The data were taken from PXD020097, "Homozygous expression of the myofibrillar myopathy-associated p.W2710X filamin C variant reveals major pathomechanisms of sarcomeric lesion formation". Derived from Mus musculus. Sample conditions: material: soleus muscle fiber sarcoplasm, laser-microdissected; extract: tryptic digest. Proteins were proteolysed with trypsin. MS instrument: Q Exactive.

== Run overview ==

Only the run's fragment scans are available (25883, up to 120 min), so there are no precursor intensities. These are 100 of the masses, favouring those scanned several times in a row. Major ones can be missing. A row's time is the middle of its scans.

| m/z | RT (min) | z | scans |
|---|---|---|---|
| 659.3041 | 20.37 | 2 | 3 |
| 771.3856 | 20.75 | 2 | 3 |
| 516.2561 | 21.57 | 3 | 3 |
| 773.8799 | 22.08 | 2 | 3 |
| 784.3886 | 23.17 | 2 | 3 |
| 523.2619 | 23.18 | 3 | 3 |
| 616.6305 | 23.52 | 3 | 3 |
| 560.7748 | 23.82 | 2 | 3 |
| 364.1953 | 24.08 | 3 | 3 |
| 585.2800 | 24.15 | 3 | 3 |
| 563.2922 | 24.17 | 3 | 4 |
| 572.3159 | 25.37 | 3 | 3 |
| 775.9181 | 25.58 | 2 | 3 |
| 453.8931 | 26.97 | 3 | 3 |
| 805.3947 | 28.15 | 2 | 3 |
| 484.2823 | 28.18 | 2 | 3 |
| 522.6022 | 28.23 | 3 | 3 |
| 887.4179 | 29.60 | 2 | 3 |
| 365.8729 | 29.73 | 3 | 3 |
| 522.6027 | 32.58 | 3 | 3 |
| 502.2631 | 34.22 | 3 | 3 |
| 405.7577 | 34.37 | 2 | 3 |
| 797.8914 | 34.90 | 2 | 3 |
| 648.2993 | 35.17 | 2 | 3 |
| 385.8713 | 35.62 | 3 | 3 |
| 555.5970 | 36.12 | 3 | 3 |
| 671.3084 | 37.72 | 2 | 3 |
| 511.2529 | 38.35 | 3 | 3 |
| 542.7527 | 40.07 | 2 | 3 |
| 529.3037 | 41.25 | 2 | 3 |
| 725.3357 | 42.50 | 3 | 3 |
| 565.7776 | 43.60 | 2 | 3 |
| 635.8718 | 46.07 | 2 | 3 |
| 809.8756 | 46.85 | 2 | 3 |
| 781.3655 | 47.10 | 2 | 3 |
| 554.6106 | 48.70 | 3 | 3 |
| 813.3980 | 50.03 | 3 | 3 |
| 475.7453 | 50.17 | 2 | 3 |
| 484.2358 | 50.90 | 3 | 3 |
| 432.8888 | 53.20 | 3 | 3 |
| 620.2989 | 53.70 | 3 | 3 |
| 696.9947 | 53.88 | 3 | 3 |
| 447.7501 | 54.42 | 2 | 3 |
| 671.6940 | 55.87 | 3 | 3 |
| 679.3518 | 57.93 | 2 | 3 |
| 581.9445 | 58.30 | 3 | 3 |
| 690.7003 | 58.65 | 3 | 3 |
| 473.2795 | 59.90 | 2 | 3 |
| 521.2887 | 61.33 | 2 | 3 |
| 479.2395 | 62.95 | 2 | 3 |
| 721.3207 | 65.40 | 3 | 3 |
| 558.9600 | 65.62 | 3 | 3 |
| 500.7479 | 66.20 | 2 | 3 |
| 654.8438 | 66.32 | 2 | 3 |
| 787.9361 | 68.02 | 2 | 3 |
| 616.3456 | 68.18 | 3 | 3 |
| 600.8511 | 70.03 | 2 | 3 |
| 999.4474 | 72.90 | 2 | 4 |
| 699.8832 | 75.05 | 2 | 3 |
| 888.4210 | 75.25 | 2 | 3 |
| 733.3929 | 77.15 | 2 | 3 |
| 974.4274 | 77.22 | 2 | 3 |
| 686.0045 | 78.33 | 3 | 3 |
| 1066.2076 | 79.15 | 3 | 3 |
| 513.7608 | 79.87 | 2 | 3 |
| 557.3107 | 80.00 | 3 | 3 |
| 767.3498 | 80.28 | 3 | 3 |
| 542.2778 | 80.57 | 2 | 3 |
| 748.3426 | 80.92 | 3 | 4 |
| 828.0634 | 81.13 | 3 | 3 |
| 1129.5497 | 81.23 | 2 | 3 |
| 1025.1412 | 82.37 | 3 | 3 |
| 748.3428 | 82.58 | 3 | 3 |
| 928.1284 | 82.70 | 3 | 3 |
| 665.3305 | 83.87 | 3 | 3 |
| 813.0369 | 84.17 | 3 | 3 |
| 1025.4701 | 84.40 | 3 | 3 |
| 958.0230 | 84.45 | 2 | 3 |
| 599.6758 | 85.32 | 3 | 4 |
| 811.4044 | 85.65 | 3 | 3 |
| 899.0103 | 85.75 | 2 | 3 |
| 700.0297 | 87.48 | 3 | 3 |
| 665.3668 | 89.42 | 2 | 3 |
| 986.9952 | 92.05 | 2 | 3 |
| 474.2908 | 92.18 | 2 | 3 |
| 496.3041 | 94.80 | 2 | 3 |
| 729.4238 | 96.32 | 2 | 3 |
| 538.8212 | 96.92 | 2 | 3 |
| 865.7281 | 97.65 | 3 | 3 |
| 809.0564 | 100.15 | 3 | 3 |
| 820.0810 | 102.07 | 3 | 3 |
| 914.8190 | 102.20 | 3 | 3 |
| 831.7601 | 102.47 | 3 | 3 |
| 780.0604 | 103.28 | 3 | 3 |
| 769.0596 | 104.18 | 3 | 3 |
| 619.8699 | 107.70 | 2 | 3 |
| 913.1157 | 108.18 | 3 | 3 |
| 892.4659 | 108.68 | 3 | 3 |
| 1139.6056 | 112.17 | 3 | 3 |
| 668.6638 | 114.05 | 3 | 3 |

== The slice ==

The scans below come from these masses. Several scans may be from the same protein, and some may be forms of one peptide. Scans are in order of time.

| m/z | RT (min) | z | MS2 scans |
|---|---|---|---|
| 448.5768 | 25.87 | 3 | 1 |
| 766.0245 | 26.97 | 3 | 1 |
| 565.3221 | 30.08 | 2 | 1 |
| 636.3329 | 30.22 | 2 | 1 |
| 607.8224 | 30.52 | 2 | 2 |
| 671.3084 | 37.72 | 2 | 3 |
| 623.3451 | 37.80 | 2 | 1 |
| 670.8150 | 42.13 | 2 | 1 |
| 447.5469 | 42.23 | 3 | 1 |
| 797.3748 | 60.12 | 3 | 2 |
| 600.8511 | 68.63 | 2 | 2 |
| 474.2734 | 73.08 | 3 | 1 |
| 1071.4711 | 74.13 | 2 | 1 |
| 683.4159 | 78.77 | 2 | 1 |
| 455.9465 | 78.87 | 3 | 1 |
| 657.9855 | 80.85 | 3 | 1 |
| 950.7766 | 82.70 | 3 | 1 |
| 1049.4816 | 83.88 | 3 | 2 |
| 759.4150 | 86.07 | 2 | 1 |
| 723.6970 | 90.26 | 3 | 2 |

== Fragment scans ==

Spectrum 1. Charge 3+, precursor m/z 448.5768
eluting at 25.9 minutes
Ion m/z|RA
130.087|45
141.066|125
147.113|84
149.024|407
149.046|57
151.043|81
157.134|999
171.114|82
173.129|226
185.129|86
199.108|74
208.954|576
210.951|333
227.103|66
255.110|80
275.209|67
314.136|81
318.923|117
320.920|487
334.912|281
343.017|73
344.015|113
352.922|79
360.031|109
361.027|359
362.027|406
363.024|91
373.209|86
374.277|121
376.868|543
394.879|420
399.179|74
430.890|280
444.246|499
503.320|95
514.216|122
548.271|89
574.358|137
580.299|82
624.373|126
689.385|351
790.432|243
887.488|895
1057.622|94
Likeliest peptide: ALGTNPTN(deam)AEVKK, confident
Protein: Myosin light chain 1/3, skeletal muscle isoform (Myl1, P05977)
Matched peaks: 147.113 is y1; 275.209 is y2; 374.277 is y3; 503.320 is y4; 574.358 is y5; 689.385 is y6; 790.432 is y7; 887.488 is y8; 444.246 is y8(2+); 580.299 is y11(2+); 185.129 is b2; 130.087 is y1-17; 157.134 is a2; 314.136 is int(PTN(deam)); 514.216 is int(PTN(deam)AE)

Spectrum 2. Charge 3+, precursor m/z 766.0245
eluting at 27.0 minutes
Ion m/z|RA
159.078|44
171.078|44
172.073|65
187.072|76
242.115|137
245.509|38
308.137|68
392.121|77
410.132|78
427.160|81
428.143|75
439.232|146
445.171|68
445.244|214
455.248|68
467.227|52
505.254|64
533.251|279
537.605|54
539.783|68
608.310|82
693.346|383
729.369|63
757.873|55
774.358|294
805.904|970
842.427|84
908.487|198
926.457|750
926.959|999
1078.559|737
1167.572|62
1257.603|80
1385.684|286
Likeliest peptide: GENGSP(ox)GAPGAP(ox)GHP(ox)GPP(ox)GPVGPSGK, doubtful
Protein: Collagen alpha-1(III) chain (Col3a1, P08121), if the peptide is right
Matched peaks: 445.244 is y5; 908.487 is y10; 1078.559 is y12; 539.783 is y12(2+); 608.310 is y13(2+); 1385.684 is y15; 693.346 is y15(2+); 805.904 is y18(2+); 926.457 is y21(2+); 187.072 is b2; 445.171 is b5; 427.160 is b5-18; 428.143 is b5-17; 159.078 is a2; 171.078 is int(P(ox)G); 172.073 is int(NG); 242.115 is int(P(ox)GA); 308.137 is int(P(ox)GH); 467.227 is int(P(ox)GAPGA); 533.251 is int(PGAP(ox)GH); 926.959 is y21(2+) iso1

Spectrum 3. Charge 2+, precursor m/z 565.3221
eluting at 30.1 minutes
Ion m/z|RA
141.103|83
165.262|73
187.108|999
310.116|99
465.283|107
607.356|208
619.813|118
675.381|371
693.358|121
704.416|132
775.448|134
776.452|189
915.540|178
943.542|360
Likeliest peptide: KPAAAPAPAPAPA, fairly confident
Protein: Myosin light chain 1/3, skeletal muscle isoform (Myl1, P05977)
Matched peaks: 187.108 is y2; 607.356 is b7; 704.416 is b8; 775.448 is b9; 943.542 is b11; 915.540 is a11

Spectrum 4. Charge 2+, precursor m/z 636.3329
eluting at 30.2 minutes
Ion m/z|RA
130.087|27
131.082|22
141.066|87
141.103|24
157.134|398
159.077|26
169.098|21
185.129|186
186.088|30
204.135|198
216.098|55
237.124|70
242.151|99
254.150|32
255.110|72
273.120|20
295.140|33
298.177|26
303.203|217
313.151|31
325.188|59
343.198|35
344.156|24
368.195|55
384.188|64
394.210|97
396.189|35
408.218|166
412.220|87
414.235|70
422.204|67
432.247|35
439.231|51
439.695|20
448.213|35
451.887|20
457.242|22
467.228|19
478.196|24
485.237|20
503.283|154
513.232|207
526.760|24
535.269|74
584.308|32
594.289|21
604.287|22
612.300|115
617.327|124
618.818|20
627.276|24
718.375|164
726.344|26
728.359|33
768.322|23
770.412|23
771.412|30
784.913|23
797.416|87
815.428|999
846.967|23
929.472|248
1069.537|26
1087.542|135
Likeliest peptide: unidentified

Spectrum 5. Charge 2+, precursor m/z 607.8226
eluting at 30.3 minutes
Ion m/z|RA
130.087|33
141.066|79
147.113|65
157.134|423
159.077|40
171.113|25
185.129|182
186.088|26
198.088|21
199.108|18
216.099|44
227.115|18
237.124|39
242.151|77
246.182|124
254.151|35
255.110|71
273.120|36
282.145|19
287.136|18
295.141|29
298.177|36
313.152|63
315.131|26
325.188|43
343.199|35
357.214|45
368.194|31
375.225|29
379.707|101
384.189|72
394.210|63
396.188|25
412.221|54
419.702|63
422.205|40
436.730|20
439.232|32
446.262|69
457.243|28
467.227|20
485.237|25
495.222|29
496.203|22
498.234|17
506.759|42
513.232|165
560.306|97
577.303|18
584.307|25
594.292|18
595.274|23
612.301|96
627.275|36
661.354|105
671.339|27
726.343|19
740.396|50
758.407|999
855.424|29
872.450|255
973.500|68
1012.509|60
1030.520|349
Compared with scan 1, this peptide measures about 129.08 Da lighter. Recurring here: scan 1's b2 and y1. Shifted by that mass, divided by the ion's charge: scan 1's y6 to 560.306 (y5 here), y7 to 661.354 (y6 here), y8 to 758.407 (y7 here), y8(2+) to 379.707 (y7(2+) here).
Likeliest peptide: ALGTNPTNAEVK, confident
Protein: Myosin light chain 1/3, skeletal muscle isoform (Myl1, P05977)
Matched peaks: 147.113 is y1; 246.182 is y2; 375.225 is y3; 446.262 is y4; 560.306 is y5; 661.354 is y6; 758.407 is y7; 379.707 is y7(2+); 872.450 is y8; 436.730 is y8(2+); 973.500 is y9; 1030.520 is y10; 185.129 is b2; 242.151 is b3; 343.199 is b4; 457.243 is b5; 130.087 is y1-17; 357.214 is y3-18; 740.396 is y7-18; 855.424 is y8-17; 1012.509 is y10-18; 506.759 is y10-18(2+); 325.188 is b4-18; 439.232 is b5-18; 157.134 is a2; 141.066 is int(GT-18); 159.077 is int(GT); 171.113 is int(LG); 186.088 is int(NA); 198.088 is int(TN-18); 199.108 is int(PT); 216.099 is int(TN); 255.110 is int(GTN-18); 273.120 is int(GTN); 287.136 is int(TNA); 295.141 is int(TNP-18); 313.152 is int(TNP); 315.131 is int(NAE); 384.189 is int(PTNA); 513.232 is int(PTNAE); 612.301 is int(PTNAEV)

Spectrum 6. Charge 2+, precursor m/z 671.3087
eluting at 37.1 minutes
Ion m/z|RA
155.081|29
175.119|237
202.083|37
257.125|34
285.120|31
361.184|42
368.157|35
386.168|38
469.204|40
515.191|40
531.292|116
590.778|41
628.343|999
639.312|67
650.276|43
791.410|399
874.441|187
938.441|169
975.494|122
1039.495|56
Likeliest peptide: SGGTTM(ox)YPGIADR, tentative; else SGGTTM(ox)YPGLADR, tentative
Protein: Actin, alpha skeletal muscle (Acta1, P68134) (or a close relative)
Matched peaks for the first candidate: 175.119 is y1; 361.184 is y3; 531.292 is y5; 628.343 is y6; 791.410 is y7; 938.441 is y8; 1039.495 is y9; 202.083 is b3; 874.441 is y8-64; 975.494 is y9-64; 285.120 is b4-18; 386.168 is b5-18; 650.276 is b7-64; 639.312 is p-64(2+); 155.081 is int(PG)

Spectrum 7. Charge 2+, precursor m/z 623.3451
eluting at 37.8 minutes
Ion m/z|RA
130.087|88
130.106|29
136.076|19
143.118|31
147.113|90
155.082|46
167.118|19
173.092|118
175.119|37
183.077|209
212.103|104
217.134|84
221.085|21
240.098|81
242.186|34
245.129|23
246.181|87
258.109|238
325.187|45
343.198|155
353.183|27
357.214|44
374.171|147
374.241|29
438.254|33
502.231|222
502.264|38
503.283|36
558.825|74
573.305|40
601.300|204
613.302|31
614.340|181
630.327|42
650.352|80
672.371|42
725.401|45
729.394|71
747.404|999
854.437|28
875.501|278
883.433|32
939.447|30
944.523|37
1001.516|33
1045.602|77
Likeliest peptide: EAGLKPFEQVK, confident
Protein: Long-chain-fatty-acid--CoA ligase 1 (Acsl1, P41216)
Matched peaks: 147.113 is y1; 246.181 is y2; 374.241 is y3; 503.283 is y4; 650.352 is y5; 747.404 is y6; 875.501 is y7; 438.254 is y7(2+); 1045.602 is y9; 558.825 is y10(2+); 258.109 is b3; 130.087 is y1-17; 357.214 is y3-17; 729.394 is y6-18; 183.077 is b2-18; 240.098 is b3-18; 353.183 is b4-18; 725.401 is b7-18; 854.437 is b8-18; 173.092 is a2; 614.340 is p-18(2+); 217.134 is int(PF-28); 242.186 is int(LK); 245.129 is int(PF); 374.171 is int(PFE); 502.231 is int(PFEQ); 502.264 is int(KPFE); 601.300 is int(PFEQV)

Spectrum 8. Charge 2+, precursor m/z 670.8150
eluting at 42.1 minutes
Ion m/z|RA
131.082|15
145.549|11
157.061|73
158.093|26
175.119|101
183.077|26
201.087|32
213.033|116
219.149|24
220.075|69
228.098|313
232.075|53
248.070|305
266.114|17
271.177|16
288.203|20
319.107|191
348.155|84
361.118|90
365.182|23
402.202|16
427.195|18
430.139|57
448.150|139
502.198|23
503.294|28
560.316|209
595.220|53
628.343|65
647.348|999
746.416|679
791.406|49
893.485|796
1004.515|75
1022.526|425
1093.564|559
Likeliest peptide: SC(cam)AEFVSGSQLR, confident
Protein: ATP synthase peripheral stalk subunit d, mitochondrial (Atp5pd, Q9DCX2)
Matched peaks: 175.119 is y1; 288.203 is y2; 503.294 is y4; 560.316 is y5; 647.348 is y6; 746.416 is y7; 893.485 is y8; 1022.526 is y9; 1093.564 is y10; 248.070 is b2; 319.107 is b3; 448.150 is b4; 595.220 is b5; 158.093 is y1-17; 271.177 is y2-17; 1004.515 is y9-18; 430.139 is b4-18; 220.075 is a2; 183.077 is int(AE-18); 201.087 is int(AE); 232.075 is int(C(cam)A); 348.155 is int(AEF); 361.118 is int(C(cam)AE)

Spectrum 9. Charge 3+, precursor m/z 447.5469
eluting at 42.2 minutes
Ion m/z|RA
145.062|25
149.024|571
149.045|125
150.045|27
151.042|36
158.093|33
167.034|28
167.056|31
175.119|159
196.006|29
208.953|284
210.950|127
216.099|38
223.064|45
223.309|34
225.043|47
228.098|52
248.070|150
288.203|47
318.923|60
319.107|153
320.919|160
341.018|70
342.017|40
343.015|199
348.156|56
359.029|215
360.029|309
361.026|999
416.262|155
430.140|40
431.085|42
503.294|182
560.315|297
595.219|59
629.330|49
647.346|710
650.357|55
The same neutral mass as scan 8, at another charge and at about the same time. Shared peaks include that scan's b2, b3, b5, y1, y2, y4, y5 and y6.
Likeliest peptide: SC(cam)AEFVSGSQLR, confident
Protein: ATP synthase peripheral stalk subunit d, mitochondrial (Atp5pd, Q9DCX2)
Matched peaks: 175.119 is y1; 288.203 is y2; 416.262 is y3; 503.294 is y4; 560.315 is y5; 647.346 is y6; 248.070 is b2; 319.107 is b3; 595.219 is b5; 158.093 is y1-17; 629.330 is y6-18; 430.140 is b4-18; 348.156 is int(AEF)

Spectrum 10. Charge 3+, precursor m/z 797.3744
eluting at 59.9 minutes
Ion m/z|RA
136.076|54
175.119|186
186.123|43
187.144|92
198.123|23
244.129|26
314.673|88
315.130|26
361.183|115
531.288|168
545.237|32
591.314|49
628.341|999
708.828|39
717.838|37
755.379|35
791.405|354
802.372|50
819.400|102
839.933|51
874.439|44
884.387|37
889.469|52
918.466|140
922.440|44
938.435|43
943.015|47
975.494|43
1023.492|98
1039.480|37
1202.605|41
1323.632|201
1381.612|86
Likeliest peptide: KDLYANNVM(ox)SGGTTMYPGIADR, fairly confident; else KDLYANNVMSGGTTM(ox)YPGIADR, doubtful
Protein: Actin, alpha skeletal muscle (Acta1, P68134)
Matched peaks for the first candidate: 175.119 is y1; 361.183 is y3; 531.288 is y5; 628.341 is y6; 314.673 is y6(2+); 791.405 is y7; 922.440 is y8; 1023.492 is y9; 244.129 is b2; 591.314 is b5; 819.400 is b7; 918.466 is b8; 802.372 is b7-17; 136.076 is imm. Y

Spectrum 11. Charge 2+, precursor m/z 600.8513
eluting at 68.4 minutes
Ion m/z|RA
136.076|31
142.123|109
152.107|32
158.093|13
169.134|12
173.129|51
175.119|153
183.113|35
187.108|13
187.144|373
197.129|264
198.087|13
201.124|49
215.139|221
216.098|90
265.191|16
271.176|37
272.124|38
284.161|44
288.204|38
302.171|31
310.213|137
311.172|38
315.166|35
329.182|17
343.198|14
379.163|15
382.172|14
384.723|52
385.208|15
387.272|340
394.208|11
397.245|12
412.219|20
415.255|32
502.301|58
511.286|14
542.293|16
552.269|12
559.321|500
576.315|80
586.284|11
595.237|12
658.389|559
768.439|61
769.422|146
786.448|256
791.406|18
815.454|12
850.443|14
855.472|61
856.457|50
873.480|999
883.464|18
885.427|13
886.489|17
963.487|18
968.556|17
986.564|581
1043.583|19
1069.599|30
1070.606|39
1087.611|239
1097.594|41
Likeliest peptide: ITLSQVGDVLR, confident
Protein: Myosin light chain 1/3, skeletal muscle isoform (Myl1, P05977)
Matched peaks: 175.119 is y1; 288.204 is y2; 387.272 is y3; 502.301 is y4; 559.321 is y5; 658.389 is y6; 786.448 is y7; 873.480 is y8; 986.564 is y9; 1087.611 is y10; 215.139 is b2; 415.255 is b4; 158.093 is y1-17; 271.176 is y2-17; 542.293 is y5-17; 768.439 is y7-18; 769.422 is y7-17; 384.723 is y7-18(2+); 855.472 is y8-18; 856.457 is y8-17; 968.556 is y9-18; 1069.599 is y10-18; 197.129 is b2-18; 310.213 is b3-18; 397.245 is b4-18; 187.144 is a2; 173.129 is int(LS-28); 183.113 is int(LS-18); 198.087 is int(SQ-18); 201.124 is int(LS); 216.098 is int(SQ); 272.124 is int(VGD); 284.161 is int(TLS-18); 302.171 is int(TLS); 311.172 is int(LSQ-18); 315.166 is int(SQV); 329.182 is int(LSQ); 385.208 is int(GDVL); 1070.606 is y10-18 iso1

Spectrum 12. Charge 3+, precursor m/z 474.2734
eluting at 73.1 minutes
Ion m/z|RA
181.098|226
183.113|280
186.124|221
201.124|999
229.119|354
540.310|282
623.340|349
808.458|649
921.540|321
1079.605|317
Likeliest peptide: IDLSAIK(cam)IEFSK, tentative
Protein: Myosin light chain 1/3, skeletal muscle isoform (Myl1, P05977), if the peptide is right
Matched peaks: 623.340 is y5; 808.458 is y6; 921.540 is y7; 1079.605 is y9; 540.310 is y9(2+); 229.119 is b2; 201.124 is a2

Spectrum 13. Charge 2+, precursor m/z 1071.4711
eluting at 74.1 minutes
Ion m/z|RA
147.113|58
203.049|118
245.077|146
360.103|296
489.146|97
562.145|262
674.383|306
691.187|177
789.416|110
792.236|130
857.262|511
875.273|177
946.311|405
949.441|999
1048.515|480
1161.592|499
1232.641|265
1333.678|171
Likeliest peptide: MC(cam)DDEGTTALVC(cam)DNGSGLVK, fairly confident
Protein: a variant or close relative of Actin, alpha skeletal muscle (Acta1, P68134)
Matched peaks: 147.113 is y1; 674.383 is y7; 789.416 is y8; 949.441 is y9; 1048.515 is y10; 1161.592 is y11; 1232.641 is y12; 1333.678 is y13; 245.077 is int(DE); 360.103 is int(DDE)

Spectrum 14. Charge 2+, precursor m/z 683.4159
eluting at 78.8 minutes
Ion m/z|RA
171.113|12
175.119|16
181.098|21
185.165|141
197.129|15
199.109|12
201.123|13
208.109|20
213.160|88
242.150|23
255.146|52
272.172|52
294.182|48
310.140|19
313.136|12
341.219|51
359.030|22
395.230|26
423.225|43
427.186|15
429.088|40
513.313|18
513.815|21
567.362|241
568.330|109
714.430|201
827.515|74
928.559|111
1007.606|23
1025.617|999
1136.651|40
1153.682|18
Likeliest peptide: VLQPTIFPVVPR, confident
Protein: Long-chain-fatty-acid--CoA ligase 1 (Acsl1, P41216)
Matched peaks: 175.119 is y1; 272.172 is y2; 567.362 is y5; 714.430 is y6; 827.515 is y7; 928.559 is y8; 1025.617 is y9; 513.313 is y9(2+); 1153.682 is y10; 213.160 is b2; 341.219 is b3; 255.146 is y2-17; 1007.606 is y9-18; 1136.651 is y10-17; 568.330 is y10-18(2+); 185.165 is a2; 171.113 is int(PT-28); 181.098 is int(PT-18); 197.129 is int(PV); 199.109 is int(PT); 242.150 is int(LQ); 513.815 is y9(2+) iso1

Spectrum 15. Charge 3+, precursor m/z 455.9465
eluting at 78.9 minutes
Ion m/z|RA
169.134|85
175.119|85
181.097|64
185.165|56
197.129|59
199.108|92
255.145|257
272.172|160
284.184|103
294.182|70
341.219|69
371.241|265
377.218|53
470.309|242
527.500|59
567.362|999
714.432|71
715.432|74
The same neutral mass as scan 14, at another charge and at about the same time. Shared peaks include that scan's b3, y1, y2, y5 and y6.
Likeliest peptide: VLQPTIFPVVPR, confident
Protein: Long-chain-fatty-acid--CoA ligase 1 (Acsl1, P41216)
Matched peaks: 175.119 is y1; 272.172 is y2; 371.241 is y3; 470.309 is y4; 567.362 is y5; 284.184 is y5(2+); 714.432 is y6; 341.219 is b3; 255.145 is y2-17; 185.165 is a2; 169.134 is int(PV-28); 181.097 is int(PT-18); 197.129 is int(PV); 199.108 is int(PT)

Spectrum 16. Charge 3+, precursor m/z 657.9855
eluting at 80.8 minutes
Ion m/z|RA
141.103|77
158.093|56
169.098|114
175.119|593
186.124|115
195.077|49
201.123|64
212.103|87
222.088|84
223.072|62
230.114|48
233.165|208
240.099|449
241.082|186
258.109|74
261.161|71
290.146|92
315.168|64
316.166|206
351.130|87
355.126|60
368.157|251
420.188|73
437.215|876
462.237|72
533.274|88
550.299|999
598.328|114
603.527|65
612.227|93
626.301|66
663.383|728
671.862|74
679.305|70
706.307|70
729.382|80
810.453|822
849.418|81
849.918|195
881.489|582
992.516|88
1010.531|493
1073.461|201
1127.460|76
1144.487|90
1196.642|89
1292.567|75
Likeliest peptide: EQQEDFK(cam)EAFLLFDR, leaning
Protein: Myosin light chain 1/3, skeletal muscle isoform (Myl1, P05977), if the peptide is right
Matched peaks: 175.119 is y1; 290.146 is y2; 437.215 is y3; 550.299 is y4; 663.383 is y5; 810.453 is y6; 881.489 is y7; 1010.531 is y8; 598.328 is y9(2+); 671.862 is y10(2+); 729.382 is y11(2+); 258.109 is b2; 158.093 is y1-17; 420.188 is y3-17; 533.274 is y4-17; 992.516 is y8-18; 849.418 is y13-17(2+); 240.099 is b2-18; 241.082 is b2-17; 368.157 is b3-18; 612.227 is b5-18; 1073.461 is b8-18; 1144.487 is b9-18; 230.114 is a2; 233.165 is int(FL-28); 261.161 is int(FL); 315.168 is int(K(cam)E); 462.237 is int(FK(cam)E)

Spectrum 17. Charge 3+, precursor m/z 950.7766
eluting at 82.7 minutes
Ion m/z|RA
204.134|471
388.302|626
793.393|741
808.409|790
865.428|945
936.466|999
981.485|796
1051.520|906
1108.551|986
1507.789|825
Likeliest peptide: EKLC(cam)YVALDFENEMATAASSSSLE(cam)K, doubtful; else EKLC(cam)YVALDFENEMATAASSSSLEK(cam), doubtful
Protein: Actin, alpha skeletal muscle (Acta1, P68134) (or a close relative), if the peptide is right
Matched peaks for the first candidate: 865.428 is y8; 936.466 is y9; 1108.551 is y11; 793.393 is b6

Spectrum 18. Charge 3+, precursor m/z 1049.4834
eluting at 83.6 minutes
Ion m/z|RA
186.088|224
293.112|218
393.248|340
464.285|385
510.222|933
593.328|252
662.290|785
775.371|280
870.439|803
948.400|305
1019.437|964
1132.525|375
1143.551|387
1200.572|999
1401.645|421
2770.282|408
Likeliest peptide: no confident match

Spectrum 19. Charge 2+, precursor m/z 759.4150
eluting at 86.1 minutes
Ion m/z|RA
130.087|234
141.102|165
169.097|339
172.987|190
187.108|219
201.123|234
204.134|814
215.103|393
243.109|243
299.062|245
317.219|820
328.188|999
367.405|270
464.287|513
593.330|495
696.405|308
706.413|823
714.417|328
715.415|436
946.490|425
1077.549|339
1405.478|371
Likeliest peptide: unidentified

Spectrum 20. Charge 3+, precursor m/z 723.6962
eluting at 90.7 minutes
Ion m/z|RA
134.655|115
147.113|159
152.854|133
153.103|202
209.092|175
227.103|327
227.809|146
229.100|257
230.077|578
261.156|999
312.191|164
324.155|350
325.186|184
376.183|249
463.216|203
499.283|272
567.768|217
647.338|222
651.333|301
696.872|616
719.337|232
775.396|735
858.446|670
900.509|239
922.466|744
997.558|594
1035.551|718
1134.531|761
Likeliest peptide: KIEFEQFLPMMQAISN(deam)NK, fairly confident; else KIEFEQFLPMMQAISNN(deam)K, doubtful
Protein: Myosin light chain 1/3, skeletal muscle isoform (Myl1, P05977)
Matched peaks for the first candidate: 147.113 is y1; 261.156 is y2; 376.183 is y3; 463.216 is y4; 1134.531 is y10; 567.768 is y10(2+); 647.338 is b5; 775.396 is b6; 922.466 is b7; 1035.551 is b8; 229.100 is int(PM); 230.077 is int(N(deam)N)

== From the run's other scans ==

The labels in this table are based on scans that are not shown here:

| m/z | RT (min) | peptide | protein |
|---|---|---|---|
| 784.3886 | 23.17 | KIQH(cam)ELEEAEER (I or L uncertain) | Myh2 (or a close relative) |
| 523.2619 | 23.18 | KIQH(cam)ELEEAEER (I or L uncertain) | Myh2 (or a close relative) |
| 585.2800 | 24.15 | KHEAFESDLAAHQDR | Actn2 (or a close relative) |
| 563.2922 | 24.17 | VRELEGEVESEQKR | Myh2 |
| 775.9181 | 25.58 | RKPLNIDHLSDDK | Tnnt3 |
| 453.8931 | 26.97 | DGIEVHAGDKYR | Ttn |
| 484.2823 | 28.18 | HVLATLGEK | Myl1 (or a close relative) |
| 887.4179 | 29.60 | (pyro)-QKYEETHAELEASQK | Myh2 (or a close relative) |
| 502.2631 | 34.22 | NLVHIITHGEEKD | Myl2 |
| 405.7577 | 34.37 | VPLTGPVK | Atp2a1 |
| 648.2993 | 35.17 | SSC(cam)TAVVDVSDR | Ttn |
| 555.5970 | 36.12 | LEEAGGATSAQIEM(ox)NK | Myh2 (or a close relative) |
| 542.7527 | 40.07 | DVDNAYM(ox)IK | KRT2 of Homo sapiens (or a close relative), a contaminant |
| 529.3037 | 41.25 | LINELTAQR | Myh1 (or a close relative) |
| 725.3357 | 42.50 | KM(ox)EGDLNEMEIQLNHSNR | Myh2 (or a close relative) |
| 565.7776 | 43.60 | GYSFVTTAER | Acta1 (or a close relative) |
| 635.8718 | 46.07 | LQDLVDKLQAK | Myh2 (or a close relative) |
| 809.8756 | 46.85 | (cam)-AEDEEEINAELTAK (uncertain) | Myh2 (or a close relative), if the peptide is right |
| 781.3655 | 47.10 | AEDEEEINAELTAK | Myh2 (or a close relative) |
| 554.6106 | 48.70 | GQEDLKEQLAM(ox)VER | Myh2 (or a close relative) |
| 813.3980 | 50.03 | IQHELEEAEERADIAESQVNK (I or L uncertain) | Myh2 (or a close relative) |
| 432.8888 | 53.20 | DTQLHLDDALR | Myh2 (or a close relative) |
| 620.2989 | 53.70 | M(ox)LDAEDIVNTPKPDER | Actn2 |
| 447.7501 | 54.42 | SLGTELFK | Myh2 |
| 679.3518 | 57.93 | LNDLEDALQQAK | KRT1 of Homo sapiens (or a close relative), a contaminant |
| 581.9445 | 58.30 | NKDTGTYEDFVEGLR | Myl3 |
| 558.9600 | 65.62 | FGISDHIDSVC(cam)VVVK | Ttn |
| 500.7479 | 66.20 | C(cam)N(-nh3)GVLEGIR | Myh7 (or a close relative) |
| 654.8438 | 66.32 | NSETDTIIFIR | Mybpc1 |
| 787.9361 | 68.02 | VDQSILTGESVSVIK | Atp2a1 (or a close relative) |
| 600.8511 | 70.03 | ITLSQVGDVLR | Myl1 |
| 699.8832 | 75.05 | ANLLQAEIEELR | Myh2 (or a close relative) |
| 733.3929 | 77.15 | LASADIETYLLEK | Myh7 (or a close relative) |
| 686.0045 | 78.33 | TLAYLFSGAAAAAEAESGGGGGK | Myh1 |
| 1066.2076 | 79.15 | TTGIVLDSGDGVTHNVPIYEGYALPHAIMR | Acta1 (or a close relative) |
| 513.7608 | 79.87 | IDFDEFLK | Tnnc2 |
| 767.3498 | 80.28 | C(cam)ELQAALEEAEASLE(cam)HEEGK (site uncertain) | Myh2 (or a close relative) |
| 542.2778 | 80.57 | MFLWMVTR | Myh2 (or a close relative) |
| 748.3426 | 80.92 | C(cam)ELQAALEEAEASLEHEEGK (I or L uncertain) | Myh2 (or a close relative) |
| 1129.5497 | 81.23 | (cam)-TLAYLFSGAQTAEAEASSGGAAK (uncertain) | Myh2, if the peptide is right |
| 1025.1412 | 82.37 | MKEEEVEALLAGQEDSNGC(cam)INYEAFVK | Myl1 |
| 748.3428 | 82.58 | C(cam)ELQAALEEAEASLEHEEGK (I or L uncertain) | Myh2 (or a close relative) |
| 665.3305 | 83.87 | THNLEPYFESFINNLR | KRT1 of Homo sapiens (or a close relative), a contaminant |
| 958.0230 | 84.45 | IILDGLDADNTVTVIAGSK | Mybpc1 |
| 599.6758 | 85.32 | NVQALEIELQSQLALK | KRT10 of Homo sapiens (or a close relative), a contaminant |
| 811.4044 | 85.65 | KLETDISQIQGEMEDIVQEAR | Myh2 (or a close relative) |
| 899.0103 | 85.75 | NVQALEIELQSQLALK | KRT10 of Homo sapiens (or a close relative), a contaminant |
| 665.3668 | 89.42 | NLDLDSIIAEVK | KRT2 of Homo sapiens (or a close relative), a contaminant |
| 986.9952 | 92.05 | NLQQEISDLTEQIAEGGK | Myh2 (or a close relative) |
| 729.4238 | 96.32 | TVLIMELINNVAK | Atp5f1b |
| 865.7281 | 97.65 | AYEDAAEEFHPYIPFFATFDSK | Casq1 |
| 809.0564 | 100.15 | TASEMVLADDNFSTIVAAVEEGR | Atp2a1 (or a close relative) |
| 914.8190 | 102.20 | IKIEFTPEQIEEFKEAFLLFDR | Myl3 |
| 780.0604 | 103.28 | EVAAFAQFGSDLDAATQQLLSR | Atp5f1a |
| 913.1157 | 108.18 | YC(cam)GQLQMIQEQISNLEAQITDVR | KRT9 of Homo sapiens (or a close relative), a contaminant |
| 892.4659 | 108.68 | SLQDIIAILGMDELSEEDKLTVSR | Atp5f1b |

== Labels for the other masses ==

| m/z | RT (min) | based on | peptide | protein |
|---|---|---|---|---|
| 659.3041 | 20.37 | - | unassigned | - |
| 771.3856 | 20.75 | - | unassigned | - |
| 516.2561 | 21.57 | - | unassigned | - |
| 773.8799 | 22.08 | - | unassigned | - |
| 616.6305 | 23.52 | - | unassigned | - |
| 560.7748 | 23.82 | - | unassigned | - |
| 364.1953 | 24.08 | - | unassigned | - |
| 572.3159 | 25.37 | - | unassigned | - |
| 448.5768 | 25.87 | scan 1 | ALGTNPTN(deam)AEVKK | Myl1 |
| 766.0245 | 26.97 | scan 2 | GENGSP(ox)GAPGAP(ox)GHP(ox)GPP(ox)GPVGPSGK (only a guess) | Col3a1, if the peptide is right |
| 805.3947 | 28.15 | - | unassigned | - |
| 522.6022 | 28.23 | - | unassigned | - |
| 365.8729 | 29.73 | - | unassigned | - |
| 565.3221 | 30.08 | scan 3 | KPAAAPAPAPAPA | Myl1 |
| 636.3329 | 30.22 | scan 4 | unassigned | - |
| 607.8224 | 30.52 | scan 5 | ALGTNPTNAEVK | Myl1 |
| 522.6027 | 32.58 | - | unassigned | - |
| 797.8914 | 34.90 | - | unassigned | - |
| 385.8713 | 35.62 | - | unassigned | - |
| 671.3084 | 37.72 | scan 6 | SGGTTM(ox)YPGIADR (I or L uncertain) | Acta1 (or a close relative) |
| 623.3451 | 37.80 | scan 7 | EAGLKPFEQVK | Acsl1 |
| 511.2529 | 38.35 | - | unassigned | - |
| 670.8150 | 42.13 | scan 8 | SC(cam)AEFVSGSQLR | Atp5pd |
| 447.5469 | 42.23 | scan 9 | SC(cam)AEFVSGSQLR | Atp5pd |
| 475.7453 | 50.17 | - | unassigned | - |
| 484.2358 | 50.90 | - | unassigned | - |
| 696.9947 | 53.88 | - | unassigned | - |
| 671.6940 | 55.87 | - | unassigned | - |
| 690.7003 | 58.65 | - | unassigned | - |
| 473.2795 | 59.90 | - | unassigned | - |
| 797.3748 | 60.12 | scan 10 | KDLYANNVM(ox)SGGTTMYPGIADR (site uncertain) | Acta1 |
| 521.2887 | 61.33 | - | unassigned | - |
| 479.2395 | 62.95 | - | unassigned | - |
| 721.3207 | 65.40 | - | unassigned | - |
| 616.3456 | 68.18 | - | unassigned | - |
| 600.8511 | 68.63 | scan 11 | ITLSQVGDVLR | Myl1 |
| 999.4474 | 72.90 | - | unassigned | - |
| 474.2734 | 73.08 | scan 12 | IDLSAIK(cam)IEFSK (only a guess) | Myl1, if the peptide is right |
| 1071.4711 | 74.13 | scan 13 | MC(cam)DDEGTTALVC(cam)DNGSGLVK | a variant or close relative of Acta1 |
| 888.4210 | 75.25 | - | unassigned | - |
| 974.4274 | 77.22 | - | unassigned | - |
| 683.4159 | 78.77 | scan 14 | VLQPTIFPVVPR | Acsl1 |
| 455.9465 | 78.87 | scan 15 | VLQPTIFPVVPR | Acsl1 |
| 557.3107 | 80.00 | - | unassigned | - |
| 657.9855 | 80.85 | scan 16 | EQQEDFK(cam)EAFLLFDR (uncertain) | Myl1, if the peptide is right |
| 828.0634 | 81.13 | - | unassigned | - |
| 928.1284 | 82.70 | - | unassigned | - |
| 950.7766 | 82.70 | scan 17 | EKLC(cam)YVALDFENEMATAASSSSLE(cam)K (only a guess) | Acta1 (or a close relative), if the peptide is right |
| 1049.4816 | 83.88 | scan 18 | unassigned | - |
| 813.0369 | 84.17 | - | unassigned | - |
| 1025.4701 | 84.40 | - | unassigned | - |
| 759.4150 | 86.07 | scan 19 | unassigned | - |
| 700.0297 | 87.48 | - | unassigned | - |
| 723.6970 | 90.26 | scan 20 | KIEFEQFLPMMQAISN(deam)NK (site uncertain) | Myl1 |
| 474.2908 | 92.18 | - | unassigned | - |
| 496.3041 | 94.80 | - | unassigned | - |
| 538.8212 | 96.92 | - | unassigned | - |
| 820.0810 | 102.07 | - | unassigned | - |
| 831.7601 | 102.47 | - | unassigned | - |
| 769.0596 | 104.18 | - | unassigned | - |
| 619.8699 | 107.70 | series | likely a PEG-type polymer or detergent, one of a series 44.026 Da apart in neutral mass | - |
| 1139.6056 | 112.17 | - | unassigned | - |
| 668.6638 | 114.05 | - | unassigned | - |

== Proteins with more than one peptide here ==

- Scans 1, 3, 5, 11 and 20: 5 peptides of Myosin light chain 1/3, skeletal muscle isoform (Myl1, P05977). These scans cover residues 9-21, 64-87 and 101-118 of its 188 residues. Scans 12 and 16 may belong here too.
- Scans 6, 10 and 13: 3 peptides of Actin, alpha skeletal muscle (Acta1, P68134) or of its close relatives. Scan 17 may belong here too.
- Scans 7, 14 and 15: 2 peptides of Long-chain-fatty-acid--CoA ligase 1 (Acsl1, P41216). These scans cover residues 358-369 and 645-655 of its 699 residues.